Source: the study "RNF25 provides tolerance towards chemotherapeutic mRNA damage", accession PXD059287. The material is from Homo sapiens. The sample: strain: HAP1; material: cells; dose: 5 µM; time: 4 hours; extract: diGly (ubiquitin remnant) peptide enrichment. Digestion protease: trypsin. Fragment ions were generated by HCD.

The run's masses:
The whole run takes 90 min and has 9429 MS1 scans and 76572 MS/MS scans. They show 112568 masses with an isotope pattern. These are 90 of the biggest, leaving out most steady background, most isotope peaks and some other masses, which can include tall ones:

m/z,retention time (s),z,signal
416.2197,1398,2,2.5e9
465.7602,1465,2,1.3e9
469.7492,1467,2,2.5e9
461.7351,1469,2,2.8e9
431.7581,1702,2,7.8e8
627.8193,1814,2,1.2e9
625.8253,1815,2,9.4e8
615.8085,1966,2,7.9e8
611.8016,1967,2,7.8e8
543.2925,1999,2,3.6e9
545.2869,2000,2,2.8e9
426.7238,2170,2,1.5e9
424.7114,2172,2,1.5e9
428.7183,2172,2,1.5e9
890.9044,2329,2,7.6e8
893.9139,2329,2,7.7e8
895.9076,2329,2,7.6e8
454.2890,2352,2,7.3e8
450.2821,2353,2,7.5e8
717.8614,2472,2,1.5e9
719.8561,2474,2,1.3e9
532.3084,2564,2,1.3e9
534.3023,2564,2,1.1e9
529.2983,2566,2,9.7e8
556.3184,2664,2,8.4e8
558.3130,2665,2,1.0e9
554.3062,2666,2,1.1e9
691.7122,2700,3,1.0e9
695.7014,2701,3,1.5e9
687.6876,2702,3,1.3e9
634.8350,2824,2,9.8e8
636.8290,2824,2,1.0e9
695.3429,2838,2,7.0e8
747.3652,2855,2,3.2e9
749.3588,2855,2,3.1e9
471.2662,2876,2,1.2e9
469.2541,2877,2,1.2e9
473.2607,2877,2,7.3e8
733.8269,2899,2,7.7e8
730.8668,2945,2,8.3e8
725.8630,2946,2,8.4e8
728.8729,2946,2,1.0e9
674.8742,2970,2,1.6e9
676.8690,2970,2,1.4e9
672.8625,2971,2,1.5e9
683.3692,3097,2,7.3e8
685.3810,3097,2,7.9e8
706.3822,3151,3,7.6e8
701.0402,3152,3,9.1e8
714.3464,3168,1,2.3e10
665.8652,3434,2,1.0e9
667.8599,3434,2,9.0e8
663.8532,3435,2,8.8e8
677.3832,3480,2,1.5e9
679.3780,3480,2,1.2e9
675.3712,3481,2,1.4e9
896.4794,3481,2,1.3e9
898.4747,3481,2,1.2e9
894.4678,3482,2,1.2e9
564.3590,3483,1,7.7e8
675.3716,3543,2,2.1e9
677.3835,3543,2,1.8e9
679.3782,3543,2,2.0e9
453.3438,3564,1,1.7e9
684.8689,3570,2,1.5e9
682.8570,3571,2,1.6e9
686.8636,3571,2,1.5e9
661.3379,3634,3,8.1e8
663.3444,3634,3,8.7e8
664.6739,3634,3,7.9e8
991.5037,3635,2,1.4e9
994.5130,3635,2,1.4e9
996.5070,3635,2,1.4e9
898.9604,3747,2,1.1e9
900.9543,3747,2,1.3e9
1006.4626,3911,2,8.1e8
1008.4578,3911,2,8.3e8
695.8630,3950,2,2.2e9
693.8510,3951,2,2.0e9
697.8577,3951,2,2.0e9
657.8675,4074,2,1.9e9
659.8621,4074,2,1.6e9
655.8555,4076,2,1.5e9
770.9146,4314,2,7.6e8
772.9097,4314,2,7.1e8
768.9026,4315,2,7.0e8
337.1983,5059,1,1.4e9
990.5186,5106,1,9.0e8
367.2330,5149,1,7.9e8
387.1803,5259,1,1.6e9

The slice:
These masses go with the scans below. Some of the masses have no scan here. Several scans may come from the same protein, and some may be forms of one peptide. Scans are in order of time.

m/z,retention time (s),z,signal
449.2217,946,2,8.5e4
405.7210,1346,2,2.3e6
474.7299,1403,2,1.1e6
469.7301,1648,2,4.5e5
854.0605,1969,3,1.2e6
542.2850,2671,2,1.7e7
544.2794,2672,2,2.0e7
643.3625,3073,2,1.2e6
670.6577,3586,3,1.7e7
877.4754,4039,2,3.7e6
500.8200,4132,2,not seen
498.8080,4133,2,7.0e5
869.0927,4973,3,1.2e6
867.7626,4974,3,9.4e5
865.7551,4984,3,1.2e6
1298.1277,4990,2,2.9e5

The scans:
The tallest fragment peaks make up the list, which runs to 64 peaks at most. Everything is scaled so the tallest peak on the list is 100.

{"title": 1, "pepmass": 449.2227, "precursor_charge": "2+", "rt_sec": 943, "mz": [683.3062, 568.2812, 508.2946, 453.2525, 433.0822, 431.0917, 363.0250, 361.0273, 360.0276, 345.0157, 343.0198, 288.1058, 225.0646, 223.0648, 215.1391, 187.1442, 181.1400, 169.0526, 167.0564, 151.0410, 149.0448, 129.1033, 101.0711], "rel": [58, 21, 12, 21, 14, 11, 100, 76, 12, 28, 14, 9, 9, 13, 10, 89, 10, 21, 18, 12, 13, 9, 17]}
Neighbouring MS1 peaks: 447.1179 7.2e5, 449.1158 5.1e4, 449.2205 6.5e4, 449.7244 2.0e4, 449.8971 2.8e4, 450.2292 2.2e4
Interpretation: TLDDSANR[Label:13C(6)]
Probability: 99%
Source protein: Adenylosuccinate lyase (ADSL, P30566)
Labelled peaks: 181.1400 = y1 | 453.2525 = y4 | 568.2812 = y5 | 683.3062 = y6 | 215.1391 = b2 | 187.1442 = a2

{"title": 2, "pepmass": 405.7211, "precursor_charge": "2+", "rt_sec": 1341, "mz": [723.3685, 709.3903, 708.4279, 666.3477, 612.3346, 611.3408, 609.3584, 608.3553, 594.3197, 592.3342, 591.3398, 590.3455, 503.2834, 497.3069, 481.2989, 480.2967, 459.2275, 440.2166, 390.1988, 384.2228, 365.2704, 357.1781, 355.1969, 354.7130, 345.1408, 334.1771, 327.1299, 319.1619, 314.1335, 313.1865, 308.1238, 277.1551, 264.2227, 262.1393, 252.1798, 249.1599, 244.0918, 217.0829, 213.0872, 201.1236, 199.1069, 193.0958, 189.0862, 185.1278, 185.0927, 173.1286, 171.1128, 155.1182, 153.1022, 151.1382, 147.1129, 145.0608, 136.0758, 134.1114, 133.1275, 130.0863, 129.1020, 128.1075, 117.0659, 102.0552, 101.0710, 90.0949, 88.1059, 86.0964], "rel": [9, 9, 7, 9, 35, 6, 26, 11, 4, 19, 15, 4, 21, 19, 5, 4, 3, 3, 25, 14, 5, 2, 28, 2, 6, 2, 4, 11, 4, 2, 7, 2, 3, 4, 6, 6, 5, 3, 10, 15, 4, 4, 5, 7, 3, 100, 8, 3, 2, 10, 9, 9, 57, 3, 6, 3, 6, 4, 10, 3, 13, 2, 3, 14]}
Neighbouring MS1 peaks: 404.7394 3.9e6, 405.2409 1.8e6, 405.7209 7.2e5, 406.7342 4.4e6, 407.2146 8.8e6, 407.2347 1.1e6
Interpretation: TPDIAQR[Label:13C(6)15N(4)]
Probability: 99%
Source protein: STE20/SPS1-related proline-alanine-rich protein kinase (STK39, Q9UEW8)
Labelled peaks: 185.1278 = y1 | 313.1865 = y2 | 384.2228 = y3 | 497.3069 = y4 | 249.1599 = y4^2 | 612.3346 = y5 | 709.3903 = y6 | 355.1969 = y6^2 | 199.1069 = b2 | 314.1335 = b3 | 594.3197 = y5-18 | 171.1128 = a2 | 86.0964 = imm. L/I | 101.0710 = imm. Q

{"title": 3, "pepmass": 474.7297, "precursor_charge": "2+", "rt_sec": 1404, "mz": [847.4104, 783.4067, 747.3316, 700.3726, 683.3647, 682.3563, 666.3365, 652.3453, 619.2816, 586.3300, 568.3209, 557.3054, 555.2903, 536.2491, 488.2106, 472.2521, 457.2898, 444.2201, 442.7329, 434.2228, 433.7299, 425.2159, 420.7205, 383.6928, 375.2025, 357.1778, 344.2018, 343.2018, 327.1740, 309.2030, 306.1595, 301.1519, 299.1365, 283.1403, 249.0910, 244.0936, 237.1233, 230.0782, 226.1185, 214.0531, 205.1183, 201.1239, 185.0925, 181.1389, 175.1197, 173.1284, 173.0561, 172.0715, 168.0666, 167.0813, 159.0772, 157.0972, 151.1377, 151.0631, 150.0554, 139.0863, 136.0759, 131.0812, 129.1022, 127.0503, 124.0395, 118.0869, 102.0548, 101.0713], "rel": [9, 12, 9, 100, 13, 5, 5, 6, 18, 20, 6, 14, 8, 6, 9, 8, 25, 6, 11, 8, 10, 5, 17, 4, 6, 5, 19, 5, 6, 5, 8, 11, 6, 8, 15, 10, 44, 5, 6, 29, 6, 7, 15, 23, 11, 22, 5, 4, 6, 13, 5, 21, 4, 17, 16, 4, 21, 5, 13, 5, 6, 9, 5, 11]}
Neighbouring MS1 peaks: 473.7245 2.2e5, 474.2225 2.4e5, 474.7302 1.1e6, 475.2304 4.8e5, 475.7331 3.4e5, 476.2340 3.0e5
Interpretation: TM[Oxidation]NEIYR[Label:13C(6)]
Probability: 99%
Source protein: Clustered mitochondria protein homolog (CLUH, O75153)
Labelled peaks: 181.1389 = y1 | 344.2018 = y2 | 457.2898 = y3 | 586.3300 = y4 | 700.3726 = y5 | 847.4104 = y6 | 249.0910 = b2 | 327.1740 = y2-17 | 568.3209 = y4-18 | 682.3563 = y5-18 | 783.4067 = y6-64 | 185.0925 = b2-64 | 299.1365 = b3-64 | 442.7329 = precursor-64^2 | 357.1778 = int. NEI | 102.0548 = imm. E | 136.0759 = imm. Y

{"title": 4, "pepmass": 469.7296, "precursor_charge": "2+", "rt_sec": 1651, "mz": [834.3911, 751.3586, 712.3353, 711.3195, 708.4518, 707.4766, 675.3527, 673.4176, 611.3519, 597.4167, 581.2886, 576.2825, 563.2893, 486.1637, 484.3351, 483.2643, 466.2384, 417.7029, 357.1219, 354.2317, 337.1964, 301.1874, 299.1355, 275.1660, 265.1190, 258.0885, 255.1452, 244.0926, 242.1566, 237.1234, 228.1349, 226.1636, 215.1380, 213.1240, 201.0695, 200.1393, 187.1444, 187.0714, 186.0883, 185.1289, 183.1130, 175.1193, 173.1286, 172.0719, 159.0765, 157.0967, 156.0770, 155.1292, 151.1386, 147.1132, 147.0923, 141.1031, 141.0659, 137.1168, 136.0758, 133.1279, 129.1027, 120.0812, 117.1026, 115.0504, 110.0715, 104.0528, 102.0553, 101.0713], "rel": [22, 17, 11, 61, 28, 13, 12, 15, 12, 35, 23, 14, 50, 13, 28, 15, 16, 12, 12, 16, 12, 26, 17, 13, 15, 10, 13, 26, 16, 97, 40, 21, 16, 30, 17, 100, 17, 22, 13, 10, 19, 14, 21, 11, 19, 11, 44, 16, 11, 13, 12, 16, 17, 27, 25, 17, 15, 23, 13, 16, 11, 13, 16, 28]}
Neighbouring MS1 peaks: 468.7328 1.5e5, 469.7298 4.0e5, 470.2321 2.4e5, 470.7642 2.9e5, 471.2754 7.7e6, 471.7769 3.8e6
Interpretation: NIC[+125.0477]QEAK[+8.0142]
Probability: 60%
Source protein: Clustered mitochondria protein homolog (CLUH, O75153), if the peptide is right
Labelled peaks: 155.1292 = y1 | 226.1636 = y2 | 483.2643 = y4 | 711.3195 = y5 | 228.1349 = b2 | 137.1168 = y1-18 | 337.1964 = y3-18 | 466.2384 = y4-17 | 200.1393 = a2 | 486.1637 = int. C[+125.0477]QE | 101.0713 = imm. Q | 102.0553 = imm. E

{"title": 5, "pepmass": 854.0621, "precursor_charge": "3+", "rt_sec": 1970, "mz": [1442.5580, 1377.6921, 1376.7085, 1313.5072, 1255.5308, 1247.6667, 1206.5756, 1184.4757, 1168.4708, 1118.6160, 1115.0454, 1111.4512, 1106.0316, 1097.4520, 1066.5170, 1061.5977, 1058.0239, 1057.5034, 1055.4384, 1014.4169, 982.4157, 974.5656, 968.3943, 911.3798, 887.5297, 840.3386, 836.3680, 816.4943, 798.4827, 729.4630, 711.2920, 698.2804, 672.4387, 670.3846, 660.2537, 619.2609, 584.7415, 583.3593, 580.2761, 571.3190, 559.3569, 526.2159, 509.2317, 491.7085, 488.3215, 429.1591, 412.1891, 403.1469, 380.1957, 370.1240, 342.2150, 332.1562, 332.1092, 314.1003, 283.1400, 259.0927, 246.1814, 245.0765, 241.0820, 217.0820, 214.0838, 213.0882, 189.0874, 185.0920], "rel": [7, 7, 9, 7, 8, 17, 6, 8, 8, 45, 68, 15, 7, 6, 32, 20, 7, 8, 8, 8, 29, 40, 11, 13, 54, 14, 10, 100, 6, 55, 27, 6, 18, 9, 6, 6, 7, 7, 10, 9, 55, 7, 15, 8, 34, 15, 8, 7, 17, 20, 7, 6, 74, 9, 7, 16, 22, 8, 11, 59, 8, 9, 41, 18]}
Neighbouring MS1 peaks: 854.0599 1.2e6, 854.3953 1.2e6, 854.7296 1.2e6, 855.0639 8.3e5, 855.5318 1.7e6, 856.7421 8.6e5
Interpretation: SEDPPGQEAGSEEEGSSASGLAK[GG]VK
Probability: 99%
Source protein: Clustered mitochondria protein homolog (CLUH, O75153)
Labelled peaks: 246.1814 = y2 | 488.3215 = y3 | 559.3569 = y4 | 672.4387 = y5 | 729.4630 = y6 | 816.4943 = y7 | 887.5297 = y8 | 974.5656 = y9 | 1061.5977 = y10 | 1118.6160 = y11 | 1247.6667 = y12 | 1376.7085 = y13 | 1066.5170 = y21^2 | 1115.0454 = y22^2 | 217.0820 = b2 | 332.1092 = b3 | 429.1591 = b4 | 526.2159 = b5 | 711.2920 = b7 | 840.3386 = b8 | 911.3798 = b9 | 968.3943 = b10 | 1055.4384 = b11 | 1184.4757 = b12 | 1313.5072 = b13 | 1442.5580 = b14 | 798.4827 = y7-18 | 1057.5034 = y21-18^2 | 1106.0316 = y22-18^2 | 314.1003 = b3-18 | 189.0874 = a2 | 185.0920 = int. DP-28 | 213.0882 = int. DP | 241.0820 = int. EE-18 | 245.0765 = int. ED | 259.0927 = int. EE | 283.1400 = int. PGQ | 342.2150 = int. K[GG]V | 380.1957 = int. PPGQ | 403.1469 = int. GSEE | 580.2761 = int. PPGQEA

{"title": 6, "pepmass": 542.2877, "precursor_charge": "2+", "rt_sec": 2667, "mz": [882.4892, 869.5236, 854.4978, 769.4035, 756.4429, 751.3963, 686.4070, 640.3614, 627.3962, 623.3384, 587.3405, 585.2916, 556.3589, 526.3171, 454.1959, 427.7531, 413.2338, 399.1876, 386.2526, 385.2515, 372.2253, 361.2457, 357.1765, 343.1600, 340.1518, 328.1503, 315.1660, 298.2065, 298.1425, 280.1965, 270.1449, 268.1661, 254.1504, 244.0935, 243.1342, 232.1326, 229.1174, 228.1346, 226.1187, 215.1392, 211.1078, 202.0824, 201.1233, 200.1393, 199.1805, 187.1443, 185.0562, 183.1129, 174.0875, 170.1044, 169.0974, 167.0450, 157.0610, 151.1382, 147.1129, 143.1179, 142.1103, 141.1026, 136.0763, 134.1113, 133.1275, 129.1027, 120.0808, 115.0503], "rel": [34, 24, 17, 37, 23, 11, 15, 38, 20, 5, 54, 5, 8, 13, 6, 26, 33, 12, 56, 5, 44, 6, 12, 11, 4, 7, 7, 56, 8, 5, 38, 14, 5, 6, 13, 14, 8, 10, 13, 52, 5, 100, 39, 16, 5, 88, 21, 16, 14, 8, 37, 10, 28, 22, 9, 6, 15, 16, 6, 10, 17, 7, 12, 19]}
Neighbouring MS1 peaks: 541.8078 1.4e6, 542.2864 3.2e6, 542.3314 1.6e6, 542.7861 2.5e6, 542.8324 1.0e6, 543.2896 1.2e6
Interpretation: SNLENIDFK[Label:2H(4)]
Probability: 99%
Source protein: Adenylosuccinate lyase (ADSL, P30566)
Labelled peaks: 151.1382 = y1 | 298.2065 = y2 | 413.2338 = y3 | 526.3171 = y4 | 640.3614 = y5 | 769.4035 = y6 | 882.4892 = y7 | 202.0824 = b2 | 315.1660 = b3 | 133.1275 = y1-18 | 134.1113 = y1-17 | 280.1965 = y2-18 | 623.3384 = y5-17 | 751.3963 = y6-18 | 185.0562 = b2-17 | 298.1425 = b3-17 | 174.0875 = a2 | 343.1600 = int. NID | 357.1765 = int. NLE | 120.0808 = imm. F

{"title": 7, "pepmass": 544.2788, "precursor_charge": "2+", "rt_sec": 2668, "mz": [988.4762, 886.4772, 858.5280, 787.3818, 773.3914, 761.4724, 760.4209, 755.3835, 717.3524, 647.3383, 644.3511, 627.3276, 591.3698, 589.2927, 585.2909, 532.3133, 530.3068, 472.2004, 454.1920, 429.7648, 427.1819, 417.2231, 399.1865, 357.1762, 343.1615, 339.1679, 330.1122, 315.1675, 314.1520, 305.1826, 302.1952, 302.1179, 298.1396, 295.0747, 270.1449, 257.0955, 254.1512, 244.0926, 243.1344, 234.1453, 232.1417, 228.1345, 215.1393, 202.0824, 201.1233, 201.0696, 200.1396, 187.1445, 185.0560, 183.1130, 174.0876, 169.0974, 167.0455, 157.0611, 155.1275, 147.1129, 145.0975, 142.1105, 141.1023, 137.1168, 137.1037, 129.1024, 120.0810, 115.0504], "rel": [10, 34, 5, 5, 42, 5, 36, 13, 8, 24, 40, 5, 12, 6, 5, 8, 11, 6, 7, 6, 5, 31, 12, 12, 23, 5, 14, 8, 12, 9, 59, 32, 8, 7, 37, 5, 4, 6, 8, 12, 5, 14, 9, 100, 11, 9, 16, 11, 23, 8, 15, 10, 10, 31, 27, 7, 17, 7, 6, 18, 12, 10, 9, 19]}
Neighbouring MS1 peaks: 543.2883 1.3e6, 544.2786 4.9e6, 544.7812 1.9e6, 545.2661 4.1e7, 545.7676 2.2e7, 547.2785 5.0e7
Compared with scan 6, the neutral mass is about 3.98 Da heavier. Shared peaks include scan 6's b2 and b3. Moved by the same mass: that scan's y2 to 302.1952, y3 to 417.2231, y4 to 530.3068, y5 to 644.3511, y6 to 773.3914.
Interpretation: SNLENIDFK[Label:13C(6)15N(2)]
Probability: 99%
Source protein: Adenylosuccinate lyase (ADSL, P30566)
Labelled peaks: 155.1275 = y1 | 302.1952 = y2 | 417.2231 = y3 | 530.3068 = y4 | 644.3511 = y5 | 773.3914 = y6 | 886.4772 = y7 | 202.0824 = b2 | 315.1675 = b3 | 137.1168 = y1-18 | 627.3276 = y5-17 | 755.3835 = y6-18 | 185.0560 = b2-17 | 298.1396 = b3-17 | 427.1819 = b4-17 | 174.0876 = a2 | 200.1396 = int. NL-28 | 215.1393 = int. LE-28 | 228.1345 = int. NL | 243.1344 = int. LE | 244.0926 = int. EN | 339.1679 = int. NLE-18 | 343.1615 = int. NID | 357.1762 = int. NLE | 120.0810 = imm. F

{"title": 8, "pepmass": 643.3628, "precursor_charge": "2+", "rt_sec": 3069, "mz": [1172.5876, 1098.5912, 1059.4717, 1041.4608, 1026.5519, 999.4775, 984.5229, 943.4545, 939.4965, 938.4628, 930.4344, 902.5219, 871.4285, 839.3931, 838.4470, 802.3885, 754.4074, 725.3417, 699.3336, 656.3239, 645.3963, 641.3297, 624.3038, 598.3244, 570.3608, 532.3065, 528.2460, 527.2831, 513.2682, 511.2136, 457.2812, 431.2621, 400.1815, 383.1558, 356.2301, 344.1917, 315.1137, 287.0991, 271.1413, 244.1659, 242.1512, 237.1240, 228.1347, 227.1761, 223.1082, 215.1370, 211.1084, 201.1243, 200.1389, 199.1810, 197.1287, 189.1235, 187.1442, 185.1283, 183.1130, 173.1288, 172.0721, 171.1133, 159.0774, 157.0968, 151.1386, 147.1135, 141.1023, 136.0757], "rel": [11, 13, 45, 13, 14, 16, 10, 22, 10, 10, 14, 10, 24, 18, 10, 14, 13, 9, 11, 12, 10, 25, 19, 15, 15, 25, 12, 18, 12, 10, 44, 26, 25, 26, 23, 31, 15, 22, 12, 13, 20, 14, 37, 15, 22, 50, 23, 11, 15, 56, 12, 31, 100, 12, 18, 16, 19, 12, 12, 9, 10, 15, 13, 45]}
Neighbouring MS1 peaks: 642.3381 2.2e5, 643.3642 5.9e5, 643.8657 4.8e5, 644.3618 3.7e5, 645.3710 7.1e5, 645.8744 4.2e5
Interpretation: INGDLQITK[GG]LG
Probability: 99%
Source protein: Galectin-related protein (LGALSL, Q3ZCW2)
Labelled peaks: 189.1235 = y2 | 431.2621 = y3 | 532.3065 = y4 | 645.3963 = y5 | 228.1347 = b2 | 400.1815 = b4 | 513.2682 = b5 | 641.3297 = b6 | 754.4074 = b7 | 171.1133 = y2-18 | 984.5229 = y8-17 | 211.1084 = b2-17 | 383.1558 = b4-17 | 624.3038 = b6-17 | 838.4470 = b8-17 | 200.1389 = a2 | 287.0991 = int. NGD | 457.2812 = int. ITK[GG] | 570.3608 = int. ITK[GG]L

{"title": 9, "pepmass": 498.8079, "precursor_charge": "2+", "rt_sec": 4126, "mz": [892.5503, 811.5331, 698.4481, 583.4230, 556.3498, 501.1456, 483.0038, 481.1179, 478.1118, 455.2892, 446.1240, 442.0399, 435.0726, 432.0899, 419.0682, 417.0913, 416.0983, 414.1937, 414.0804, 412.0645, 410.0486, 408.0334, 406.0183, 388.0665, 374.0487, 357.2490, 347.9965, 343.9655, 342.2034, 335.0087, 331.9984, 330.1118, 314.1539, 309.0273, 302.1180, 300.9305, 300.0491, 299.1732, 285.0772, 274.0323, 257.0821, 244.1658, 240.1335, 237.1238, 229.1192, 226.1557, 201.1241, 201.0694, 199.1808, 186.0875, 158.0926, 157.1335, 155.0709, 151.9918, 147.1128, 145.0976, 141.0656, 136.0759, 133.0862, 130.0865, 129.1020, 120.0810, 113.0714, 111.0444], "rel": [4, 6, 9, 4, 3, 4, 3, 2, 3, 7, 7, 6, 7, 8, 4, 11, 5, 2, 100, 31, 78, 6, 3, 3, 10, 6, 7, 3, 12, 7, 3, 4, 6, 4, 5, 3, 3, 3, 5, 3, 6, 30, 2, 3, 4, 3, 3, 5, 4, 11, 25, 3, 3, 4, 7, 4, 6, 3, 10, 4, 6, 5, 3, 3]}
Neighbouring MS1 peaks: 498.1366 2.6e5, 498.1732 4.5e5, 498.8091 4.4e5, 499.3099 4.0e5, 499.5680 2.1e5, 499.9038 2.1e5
Interpretation: NALDLLLPK
Probability: 99%
Source protein: Adenylosuccinate lyase (ADSL, P30566)
Labelled peaks: 147.1128 = y1 | 244.1658 = y2 | 357.2490 = y3 | 583.4230 = y5 | 698.4481 = y6 | 811.5331 = y7 | 186.0875 = b2 | 299.1732 = b3 | 414.1937 = b4 | 129.1020 = y1-18 | 130.0865 = y1-17 | 226.1557 = y2-18 | 158.0926 = a2

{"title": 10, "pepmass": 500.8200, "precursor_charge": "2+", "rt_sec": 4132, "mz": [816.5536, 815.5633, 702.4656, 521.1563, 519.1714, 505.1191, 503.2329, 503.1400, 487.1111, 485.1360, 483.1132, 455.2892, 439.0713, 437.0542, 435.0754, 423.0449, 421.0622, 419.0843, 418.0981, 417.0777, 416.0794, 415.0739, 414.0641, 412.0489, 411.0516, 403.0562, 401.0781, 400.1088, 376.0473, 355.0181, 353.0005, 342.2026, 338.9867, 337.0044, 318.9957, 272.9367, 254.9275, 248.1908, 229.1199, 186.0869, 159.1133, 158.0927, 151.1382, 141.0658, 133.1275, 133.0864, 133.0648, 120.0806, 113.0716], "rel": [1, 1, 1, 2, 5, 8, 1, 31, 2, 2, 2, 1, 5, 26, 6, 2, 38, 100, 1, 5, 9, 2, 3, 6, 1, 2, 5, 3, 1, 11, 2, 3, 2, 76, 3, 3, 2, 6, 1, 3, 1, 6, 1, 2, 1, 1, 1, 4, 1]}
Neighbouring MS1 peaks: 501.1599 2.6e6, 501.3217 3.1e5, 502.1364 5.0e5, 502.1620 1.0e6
Interpretation: NALDLLLPK[Label:2H(4)]
Probability: 25%
Source protein: Adenylosuccinate lyase (ADSL, P30566), if the peptide is right
Labelled peaks: 151.1382 = y1 | 248.1908 = y2 | 702.4656 = y6 | 815.5633 = y7 | 186.0869 = b2 | 133.1275 = y1-18 | 158.0927 = a2

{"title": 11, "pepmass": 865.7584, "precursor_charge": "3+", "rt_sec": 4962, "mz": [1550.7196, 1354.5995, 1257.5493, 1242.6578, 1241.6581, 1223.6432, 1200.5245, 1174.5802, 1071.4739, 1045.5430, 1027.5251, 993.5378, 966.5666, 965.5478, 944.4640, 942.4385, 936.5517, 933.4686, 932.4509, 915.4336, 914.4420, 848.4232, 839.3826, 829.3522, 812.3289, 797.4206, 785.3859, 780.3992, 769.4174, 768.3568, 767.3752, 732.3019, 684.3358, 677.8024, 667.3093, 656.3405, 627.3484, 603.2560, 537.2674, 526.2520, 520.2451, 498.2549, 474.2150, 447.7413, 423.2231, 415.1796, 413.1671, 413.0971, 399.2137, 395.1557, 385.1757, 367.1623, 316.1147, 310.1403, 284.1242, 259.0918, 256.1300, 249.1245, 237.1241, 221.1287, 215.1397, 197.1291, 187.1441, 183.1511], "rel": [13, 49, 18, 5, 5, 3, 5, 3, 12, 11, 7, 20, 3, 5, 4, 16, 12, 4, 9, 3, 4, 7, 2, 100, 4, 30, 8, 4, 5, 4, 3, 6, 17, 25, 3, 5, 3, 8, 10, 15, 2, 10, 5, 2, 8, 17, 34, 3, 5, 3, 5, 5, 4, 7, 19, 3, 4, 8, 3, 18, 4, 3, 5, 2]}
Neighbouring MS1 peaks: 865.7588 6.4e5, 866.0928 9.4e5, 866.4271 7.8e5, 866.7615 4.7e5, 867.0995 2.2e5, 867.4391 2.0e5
Interpretation: TFPPDLNFLPVPGEELPEEC[+125.0477]AR
Probability: 90%
Source protein: Clustered mitochondria protein homolog (CLUH, O75153)
Labelled peaks: 474.2150 = y3 | 603.2560 = y4 | 732.3019 = y5 | 829.3522 = y6 | 415.1796 = y6^2 | 942.4385 = y7 | 1071.4739 = y8 | 1200.5245 = y9 | 1257.5493 = y10 | 1354.5995 = y11 | 677.8024 = y11^2 | 1550.7196 = y13 | 249.1245 = b2 | 785.3859 = b7 | 932.4509 = b8 | 1045.5430 = b9 | 1241.6581 = b11 | 812.3289 = y6-17 | 767.3752 = b7-18 | 768.3568 = b7-17 | 914.4420 = b8-18 | 915.4336 = b8-17 | 1027.5251 = b9-18 | 1223.6432 = b11-18 | 221.1287 = a2 | 197.1291 = int. PV | 259.0918 = int. EE | 284.1242 = int. PGE | 310.1403 = int. PPD | 316.1147 = int. GEE | 413.1671 = int. PGEE | 423.2231 = int. PPDL | 526.2520 = int. PGEEL | 537.2674 = int. PPDLN | 684.3358 = int. PPDLNF | 1242.6578 = b11 M+1

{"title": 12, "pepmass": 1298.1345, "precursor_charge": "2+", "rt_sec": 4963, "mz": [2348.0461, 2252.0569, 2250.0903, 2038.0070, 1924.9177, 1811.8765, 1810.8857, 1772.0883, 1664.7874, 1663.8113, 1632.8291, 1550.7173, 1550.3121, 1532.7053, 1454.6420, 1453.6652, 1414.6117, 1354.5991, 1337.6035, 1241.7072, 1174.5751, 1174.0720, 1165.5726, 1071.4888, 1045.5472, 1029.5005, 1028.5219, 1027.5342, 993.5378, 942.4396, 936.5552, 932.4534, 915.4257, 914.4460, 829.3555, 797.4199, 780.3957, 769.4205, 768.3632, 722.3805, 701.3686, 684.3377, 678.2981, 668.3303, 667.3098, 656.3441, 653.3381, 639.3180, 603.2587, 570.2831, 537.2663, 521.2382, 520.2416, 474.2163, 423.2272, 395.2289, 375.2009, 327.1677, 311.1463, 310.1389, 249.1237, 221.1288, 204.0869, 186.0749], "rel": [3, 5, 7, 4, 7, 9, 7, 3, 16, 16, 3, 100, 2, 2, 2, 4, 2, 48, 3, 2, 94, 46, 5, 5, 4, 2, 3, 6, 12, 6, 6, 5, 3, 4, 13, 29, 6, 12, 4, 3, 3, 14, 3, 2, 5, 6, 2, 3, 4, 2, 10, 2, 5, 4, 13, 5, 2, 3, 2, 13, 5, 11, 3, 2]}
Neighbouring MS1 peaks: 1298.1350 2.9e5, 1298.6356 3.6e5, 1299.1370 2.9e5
Same neutral mass as scan 11, in a different charge state and at about the same time. Recurring here: scan 11's b9, y3, y4, y6, y7, y8, y11 and y13.
Interpretation: TFPPDLNFLPVPGEELPEEC[+125.0477]AR
Probability: 90%
Source protein: Clustered mitochondria protein homolog (CLUH, O75153)
Labelled peaks: 474.2163 = y3 | 603.2587 = y4 | 829.3555 = y6 | 942.4396 = y7 | 1071.4888 = y8 | 1354.5991 = y11 | 1453.6652 = y12 | 1550.7173 = y13 | 1663.8113 = y14 | 1810.8857 = y15 | 1924.9177 = y16 | 2038.0070 = y17 | 2250.0903 = y19 | 1174.0720 = y20^2 | 249.1237 = b2 | 932.4534 = b8 | 1045.5472 = b9 | 1532.7053 = y13-18 | 1165.5726 = y20-17^2 | 653.3381 = b6-18 | 768.3632 = b7-17 | 914.4460 = b8-18 | 915.4257 = b8-17 | 1027.5342 = b9-18 | 1028.5219 = b9-17 | 221.1288 = a2 | 310.1389 = int. PPD | 423.2272 = int. PPDL | 537.2663 = int. PPDLN | 684.3377 = int. PPDLNF | 1174.5751 = y20^2 M+1 | 1811.8765 = y15 M+1

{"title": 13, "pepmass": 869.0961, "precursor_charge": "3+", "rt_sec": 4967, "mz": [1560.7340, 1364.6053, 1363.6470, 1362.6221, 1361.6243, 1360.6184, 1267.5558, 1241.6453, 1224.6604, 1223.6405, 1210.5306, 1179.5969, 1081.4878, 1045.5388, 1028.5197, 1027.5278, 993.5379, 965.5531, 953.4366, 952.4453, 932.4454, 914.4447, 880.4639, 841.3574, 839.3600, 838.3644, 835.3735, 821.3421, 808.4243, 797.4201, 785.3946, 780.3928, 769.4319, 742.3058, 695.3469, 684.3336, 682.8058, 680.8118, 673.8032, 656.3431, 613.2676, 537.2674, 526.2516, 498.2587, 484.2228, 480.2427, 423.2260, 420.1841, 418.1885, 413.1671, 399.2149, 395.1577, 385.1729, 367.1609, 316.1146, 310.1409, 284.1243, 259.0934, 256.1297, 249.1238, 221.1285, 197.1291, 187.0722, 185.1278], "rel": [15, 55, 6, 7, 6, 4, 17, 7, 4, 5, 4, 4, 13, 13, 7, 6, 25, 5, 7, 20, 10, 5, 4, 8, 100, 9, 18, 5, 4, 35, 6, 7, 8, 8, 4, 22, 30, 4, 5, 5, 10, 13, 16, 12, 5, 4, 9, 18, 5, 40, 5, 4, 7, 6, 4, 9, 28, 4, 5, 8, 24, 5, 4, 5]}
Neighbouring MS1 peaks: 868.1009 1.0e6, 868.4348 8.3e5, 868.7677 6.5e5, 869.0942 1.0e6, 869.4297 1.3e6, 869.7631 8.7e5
Compared with scan 12, the neutral mass is about 10.01 Da heavier. Recurring here: that scan's b2, b8 and b9. Moved by the same mass: that scan's y3 to 484.2228, y4 to 613.2676, y6 to 839.3600, y7 to 952.4453, y8 to 1081.4878.
Interpretation: TFPPDLNFLPVPGEELPEEC[+125.0477]AR[+10.0083]
Probability: 90%
Source protein: Clustered mitochondria protein homolog (CLUH, O75153)
Labelled peaks: 185.1278 = y1 | 484.2228 = y3 | 613.2676 = y4 | 742.3058 = y5 | 839.3600 = y6 | 420.1841 = y6^2 | 952.4453 = y7 | 1081.4878 = y8 | 1210.5306 = y9 | 1267.5558 = y10 | 1364.6053 = y11 | 682.8058 = y11^2 | 1560.7340 = y13 | 249.1238 = b2 | 932.4454 = b8 | 1045.5388 = b9 | 673.8032 = y11-18^2 | 914.4447 = b8-18 | 1027.5278 = b9-18 | 1028.5197 = b9-17 | 1223.6405 = b11-18 | 221.1285 = a2 | 187.0722 = int. GE | 197.1291 = int. PV | 259.0934 = int. EE | 284.1243 = int. PGE | 310.1409 = int. PPD | 316.1146 = int. GEE | 413.1671 = int. PGEE | 423.2260 = int. PPDL | 480.2427 = int. PVPGE | 526.2516 = int. PGEEL | 537.2674 = int. PPDLN | 684.3336 = int. PPDLNF

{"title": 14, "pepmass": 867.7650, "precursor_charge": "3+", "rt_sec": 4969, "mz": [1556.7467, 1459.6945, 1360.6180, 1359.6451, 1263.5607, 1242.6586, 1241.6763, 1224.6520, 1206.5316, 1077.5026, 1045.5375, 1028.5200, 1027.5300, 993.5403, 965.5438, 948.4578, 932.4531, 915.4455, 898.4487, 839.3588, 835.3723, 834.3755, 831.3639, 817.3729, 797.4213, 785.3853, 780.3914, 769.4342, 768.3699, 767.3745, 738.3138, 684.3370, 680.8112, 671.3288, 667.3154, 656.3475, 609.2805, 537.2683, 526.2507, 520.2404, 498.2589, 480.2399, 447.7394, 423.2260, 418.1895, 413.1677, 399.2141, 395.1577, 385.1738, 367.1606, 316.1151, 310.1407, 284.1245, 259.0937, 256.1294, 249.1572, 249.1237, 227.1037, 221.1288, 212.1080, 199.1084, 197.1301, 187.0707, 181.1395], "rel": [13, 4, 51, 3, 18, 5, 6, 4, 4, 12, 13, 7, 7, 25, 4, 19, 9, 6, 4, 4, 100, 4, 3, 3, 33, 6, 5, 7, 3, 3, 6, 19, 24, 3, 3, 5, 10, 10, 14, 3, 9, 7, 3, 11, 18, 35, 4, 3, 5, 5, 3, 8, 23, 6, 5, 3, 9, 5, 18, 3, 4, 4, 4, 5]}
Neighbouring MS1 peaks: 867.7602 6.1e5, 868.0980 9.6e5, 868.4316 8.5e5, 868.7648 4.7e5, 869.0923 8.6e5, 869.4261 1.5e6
Against scan 12, the neutral mass is about 6.02 Da heavier. Shared peaks include scan 12's b2, b8 and b9. Shifted by that mass: scan 12's y3 to 480.2399, y4 to 609.2805, y6 to 835.3723, y7 to 948.4578, y8 to 1077.5026.
Interpretation: TFPPDLNFLPVPGEELPEEC[+125.0477]AR[+6.0201]
Probability: 90%
Source protein: Clustered mitochondria protein homolog (CLUH, O75153)
Labelled peaks: 181.1395 = y1 | 480.2399 = y3 | 609.2805 = y4 | 738.3138 = y5 | 835.3723 = y6 | 418.1895 = y6^2 | 948.4578 = y7 | 1077.5026 = y8 | 1206.5316 = y9 | 1263.5607 = y10 | 1360.6180 = y11 | 680.8112 = y11^2 | 1459.6945 = y12 | 1556.7467 = y13 | 249.1237 = b2 | 785.3853 = b7 | 932.4531 = b8 | 1045.5375 = b9 | 817.3729 = y6-18 | 767.3745 = b7-18 | 1027.5300 = b9-18 | 1028.5200 = b9-17 | 221.1288 = a2 | 187.0707 = int. GE | 197.1301 = int. PV | 199.1084 = int. PE-28 | 227.1037 = int. PE | 259.0937 = int. EE | 284.1245 = int. PGE | 310.1407 = int. PPD | 316.1151 = int. GEE | 413.1677 = int. PGEE | 423.2260 = int. PPDL | 526.2507 = int. PGEEL | 537.2683 = int. PPDLN | 684.3370 = int. PPDLNF

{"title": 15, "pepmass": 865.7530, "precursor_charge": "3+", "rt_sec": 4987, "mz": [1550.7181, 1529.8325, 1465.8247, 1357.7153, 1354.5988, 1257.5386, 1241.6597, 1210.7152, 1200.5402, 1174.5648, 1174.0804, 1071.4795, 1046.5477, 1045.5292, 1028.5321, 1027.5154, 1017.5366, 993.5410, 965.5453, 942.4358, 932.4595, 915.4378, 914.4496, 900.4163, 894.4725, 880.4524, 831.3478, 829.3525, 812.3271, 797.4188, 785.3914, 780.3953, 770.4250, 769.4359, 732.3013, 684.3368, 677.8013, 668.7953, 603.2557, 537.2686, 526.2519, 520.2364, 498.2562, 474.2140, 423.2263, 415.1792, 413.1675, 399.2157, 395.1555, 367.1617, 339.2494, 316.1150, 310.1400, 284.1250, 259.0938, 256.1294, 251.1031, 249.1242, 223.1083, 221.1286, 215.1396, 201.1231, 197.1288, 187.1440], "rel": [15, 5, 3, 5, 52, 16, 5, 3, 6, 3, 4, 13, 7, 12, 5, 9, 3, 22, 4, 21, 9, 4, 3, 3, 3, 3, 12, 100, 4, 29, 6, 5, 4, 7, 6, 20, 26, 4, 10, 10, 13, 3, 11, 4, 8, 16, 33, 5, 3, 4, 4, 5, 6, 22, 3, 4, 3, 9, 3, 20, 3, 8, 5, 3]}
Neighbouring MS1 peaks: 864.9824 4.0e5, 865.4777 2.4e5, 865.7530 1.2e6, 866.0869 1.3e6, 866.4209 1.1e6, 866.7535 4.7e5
The same precursor as scan 11 and at about the same time. Recurring here: that scan's y6, y6^2, y7, y8, y10, y11, y11^2 and y13.
Interpretation: TFPPDLNFLPVPGEELPEEC[+125.0477]AR
Probability: 90%
Source protein: Clustered mitochondria protein homolog (CLUH, O75153)
Labelled peaks: 474.2140 = y3 | 603.2557 = y4 | 732.3013 = y5 | 829.3525 = y6 | 415.1792 = y6^2 | 942.4358 = y7 | 1071.4795 = y8 | 1257.5386 = y10 | 1354.5988 = y11 | 677.8013 = y11^2 | 1550.7181 = y13 | 1174.0804 = y20^2 | 249.1242 = b2 | 785.3914 = b7 | 932.4595 = b8 | 1045.5292 = b9 | 1241.6597 = b11 | 812.3271 = y6-17 | 668.7953 = y11-18^2 | 914.4496 = b8-18 | 221.1286 = a2 | 1017.5366 = a9 | 197.1288 = int. PV | 259.0938 = int. EE | 284.1250 = int. PGE | 310.1400 = int. PPD | 316.1150 = int. GEE | 413.1675 = int. PGEE | 423.2263 = int. PPDL | 526.2519 = int. PGEEL | 537.2686 = int. PPDLN | 684.3368 = int. PPDLNF

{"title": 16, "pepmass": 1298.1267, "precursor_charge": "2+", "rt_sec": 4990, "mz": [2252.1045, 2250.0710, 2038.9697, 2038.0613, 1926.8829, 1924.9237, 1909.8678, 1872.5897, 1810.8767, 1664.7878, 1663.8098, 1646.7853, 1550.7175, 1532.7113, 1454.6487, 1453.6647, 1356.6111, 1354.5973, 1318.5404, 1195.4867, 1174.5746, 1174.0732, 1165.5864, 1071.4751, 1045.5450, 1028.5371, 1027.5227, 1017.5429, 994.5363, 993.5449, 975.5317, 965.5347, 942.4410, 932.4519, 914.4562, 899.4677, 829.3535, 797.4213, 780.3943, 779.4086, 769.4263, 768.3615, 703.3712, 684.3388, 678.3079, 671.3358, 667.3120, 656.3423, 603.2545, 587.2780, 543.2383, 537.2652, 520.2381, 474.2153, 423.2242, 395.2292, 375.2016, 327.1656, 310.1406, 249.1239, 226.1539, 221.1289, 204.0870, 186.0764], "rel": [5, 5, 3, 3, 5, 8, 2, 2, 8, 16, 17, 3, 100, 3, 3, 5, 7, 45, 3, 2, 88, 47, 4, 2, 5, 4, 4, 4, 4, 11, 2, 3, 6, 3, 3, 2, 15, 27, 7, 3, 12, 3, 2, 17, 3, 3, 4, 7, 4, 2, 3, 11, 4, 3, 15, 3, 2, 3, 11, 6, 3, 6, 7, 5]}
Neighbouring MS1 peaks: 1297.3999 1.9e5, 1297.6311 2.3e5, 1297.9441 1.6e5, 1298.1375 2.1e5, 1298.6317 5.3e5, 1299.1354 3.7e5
Same neutral mass as scan 15, in a different charge state and at about the same time. Recurring here: scan 15's y3, y4, y6, y7, y8, y11, y13 and y20^2.
Interpretation: TFPPDLNFLPVPGEELPEEC[+125.0477]AR
Probability: 90%
Source protein: Clustered mitochondria protein homolog (CLUH, O75153)
Labelled peaks: 474.2153 = y3 | 603.2545 = y4 | 829.3535 = y6 | 942.4410 = y7 | 1071.4751 = y8 | 1354.5973 = y11 | 1453.6647 = y12 | 1550.7175 = y13 | 1663.8098 = y14 | 1810.8767 = y15 | 1924.9237 = y16 | 2250.0710 = y19 | 1174.0732 = y20^2 | 249.1239 = b2 | 671.3358 = b6 | 932.4519 = b8 | 1045.5450 = b9 | 1532.7113 = y13-18 | 1646.7853 = y14-17 | 768.3615 = b7-17 | 914.4562 = b8-18 | 1027.5227 = b9-18 | 221.1289 = a2 | 1017.5429 = a9 | 310.1406 = int. PPD | 375.2016 = int. LNF | 423.2242 = int. PPDL | 537.2652 = int. PPDLN | 684.3388 = int. PPDLNF | 1174.5746 = y20^2 M+1

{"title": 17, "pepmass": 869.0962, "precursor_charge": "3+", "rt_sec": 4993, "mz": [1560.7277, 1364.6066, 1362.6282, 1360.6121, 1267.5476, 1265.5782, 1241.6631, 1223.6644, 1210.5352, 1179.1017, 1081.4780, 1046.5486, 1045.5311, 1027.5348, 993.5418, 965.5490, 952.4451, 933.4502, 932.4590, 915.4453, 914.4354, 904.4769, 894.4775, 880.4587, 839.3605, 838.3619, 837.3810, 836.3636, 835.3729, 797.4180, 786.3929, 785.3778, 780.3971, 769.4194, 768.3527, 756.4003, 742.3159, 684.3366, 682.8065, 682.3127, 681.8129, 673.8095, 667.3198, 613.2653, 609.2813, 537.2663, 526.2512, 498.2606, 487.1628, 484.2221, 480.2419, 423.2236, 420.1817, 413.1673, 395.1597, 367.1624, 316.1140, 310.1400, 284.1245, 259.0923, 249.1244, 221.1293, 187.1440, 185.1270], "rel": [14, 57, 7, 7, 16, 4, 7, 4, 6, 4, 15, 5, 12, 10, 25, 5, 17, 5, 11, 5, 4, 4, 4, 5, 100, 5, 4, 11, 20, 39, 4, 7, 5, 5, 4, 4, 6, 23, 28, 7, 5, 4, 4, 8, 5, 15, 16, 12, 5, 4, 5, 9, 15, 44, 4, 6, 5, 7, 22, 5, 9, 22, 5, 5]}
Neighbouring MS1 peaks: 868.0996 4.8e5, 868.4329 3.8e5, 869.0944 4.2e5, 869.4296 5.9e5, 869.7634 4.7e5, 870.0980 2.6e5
The same precursor as scan 13 and at about the same time. Shared peaks include that scan's y6^2, y7, y8, y9, y10, y11, y11^2 and y13.
Interpretation: TFPPDLNFLPVPGEELPEEC[+125.0477]AR[+10.0083]
Probability: 90%
Source protein: Clustered mitochondria protein homolog (CLUH, O75153)
Labelled peaks: 185.1270 = y1 | 484.2221 = y3 | 613.2653 = y4 | 742.3159 = y5 | 839.3605 = y6 | 420.1817 = y6^2 | 952.4451 = y7 | 1081.4780 = y8 | 1210.5352 = y9 | 1267.5476 = y10 | 1364.6066 = y11 | 682.8065 = y11^2 | 1560.7277 = y13 | 249.1244 = b2 | 785.3778 = b7 | 932.4590 = b8 | 1045.5311 = b9 | 1241.6631 = b11 | 673.8095 = y11-18^2 | 768.3527 = b7-17 | 914.4354 = b8-18 | 1027.5348 = b9-18 | 1223.6644 = b11-18 | 221.1293 = a2 | 259.0923 = int. EE | 284.1245 = int. PGE | 310.1400 = int. PPD | 316.1140 = int. GEE | 413.1673 = int. PGEE | 423.2236 = int. PPDL | 526.2512 = int. PGEEL | 537.2663 = int. PPDLN | 684.3366 = int. PPDLNF

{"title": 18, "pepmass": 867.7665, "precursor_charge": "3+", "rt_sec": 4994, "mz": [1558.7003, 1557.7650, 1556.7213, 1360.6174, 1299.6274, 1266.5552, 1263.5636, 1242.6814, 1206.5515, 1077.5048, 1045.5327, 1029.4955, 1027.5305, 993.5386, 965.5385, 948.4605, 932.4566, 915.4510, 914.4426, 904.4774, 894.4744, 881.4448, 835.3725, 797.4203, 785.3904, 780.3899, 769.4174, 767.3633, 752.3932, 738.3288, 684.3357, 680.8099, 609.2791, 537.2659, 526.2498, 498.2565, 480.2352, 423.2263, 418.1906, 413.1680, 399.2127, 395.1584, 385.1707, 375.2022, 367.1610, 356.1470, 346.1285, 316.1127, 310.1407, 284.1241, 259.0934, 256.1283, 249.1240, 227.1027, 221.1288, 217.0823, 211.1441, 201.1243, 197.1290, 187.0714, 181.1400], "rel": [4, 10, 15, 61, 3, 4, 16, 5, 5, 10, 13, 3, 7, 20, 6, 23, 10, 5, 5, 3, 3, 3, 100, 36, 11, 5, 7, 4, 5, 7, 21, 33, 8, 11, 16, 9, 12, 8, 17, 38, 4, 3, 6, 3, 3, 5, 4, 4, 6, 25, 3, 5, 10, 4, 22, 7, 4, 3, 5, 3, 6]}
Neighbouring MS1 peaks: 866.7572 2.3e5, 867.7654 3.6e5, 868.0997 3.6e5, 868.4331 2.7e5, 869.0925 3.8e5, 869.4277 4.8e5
The same precursor as scan 14 and at about the same time. Recurring here: that scan's y6^2, y7, y8, y9, y10, y11, y11^2 and y13.
Interpretation: TFPPDLNFLPVPGEELPEEC[+125.0477]AR[+6.0201]
Probability: 90%
Source protein: Clustered mitochondria protein homolog (CLUH, O75153)
Labelled peaks: 181.1400 = y1 | 480.2352 = y3 | 609.2791 = y4 | 738.3288 = y5 | 835.3725 = y6 | 418.1906 = y6^2 | 948.4605 = y7 | 1077.5048 = y8 | 1206.5515 = y9 | 1263.5636 = y10 | 1360.6174 = y11 | 680.8099 = y11^2 | 1556.7213 = y13 | 249.1240 = b2 | 785.3904 = b7 | 932.4566 = b8 | 1045.5327 = b9 | 914.4426 = b8-18 | 1027.5305 = b9-18 | 221.1288 = a2 | 187.0714 = int. GE | 197.1290 = int. PV | 211.1441 = int. LP | 227.1027 = int. PE | 259.0934 = int. EE | 284.1241 = int. PGE | 310.1407 = int. PPD | 316.1127 = int. GEE | 356.1470 = int. PEE | 375.2022 = int. LNF | 413.1680 = int. PGEE | 423.2263 = int. PPDL | 526.2498 = int. PGEEL | 537.2659 = int. PPDLN | 684.3357 = int. PPDLNF | 915.4510 = b8-18 M+1

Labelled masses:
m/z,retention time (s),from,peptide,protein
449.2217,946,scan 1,TLDDSANR[Label:13C(6)],ADSL
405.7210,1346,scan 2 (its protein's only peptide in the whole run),TPDIAQR[Label:13C(6)15N(4)],STK39 (rests on one peptide)
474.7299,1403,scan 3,TM[Oxidation]NEIYR[Label:13C(6)],CLUH
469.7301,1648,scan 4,NIC[+125.0477]QEAK[+8.0142] (uncertain),"CLUH, if the peptide is right"
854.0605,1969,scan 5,SEDPPGQEAGSEEEGSSASGLAK[GG]VK,CLUH
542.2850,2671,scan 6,SNLENIDFK[Label:2H(4)],ADSL
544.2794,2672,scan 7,SNLENIDFK[Label:13C(6)15N(2)],ADSL
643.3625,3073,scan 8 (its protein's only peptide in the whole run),INGDLQITK[GG]LG,LGALSL (rests on one peptide)
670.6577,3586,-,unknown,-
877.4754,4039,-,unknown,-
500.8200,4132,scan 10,NALDLLLPK[Label:2H(4)] (only a guess),"ADSL, if the peptide is right"
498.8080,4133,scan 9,NALDLLLPK,ADSL
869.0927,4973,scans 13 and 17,TFPPDLNFLPVPGEELPEEC[+125.0477]AR[+10.0083],CLUH
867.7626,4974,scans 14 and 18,TFPPDLNFLPVPGEELPEEC[+125.0477]AR[+6.0201],CLUH
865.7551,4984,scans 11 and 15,TFPPDLNFLPVPGEELPEEC[+125.0477]AR,CLUH
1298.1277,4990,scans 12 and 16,TFPPDLNFLPVPGEELPEEC[+125.0477]AR,CLUH

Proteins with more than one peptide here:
- Scans 1, 6, 7 and 9: 3 peptides of Adenylosuccinate lyase (ADSL, P30566). These scans cover residues 67-75, 126-134 and 330-337 of its 484 residues. Scan 10 may belong here too.
- Scans 3, 5, 11, 12, 13, 14, 15, 16, 17 and 18: 3 peptides of Clustered mitochondria protein homolog (CLUH, O75153). These scans cover residues 569-590, 654-678 and 1207-1213 of its 1309 residues. Scan 4 may belong here too.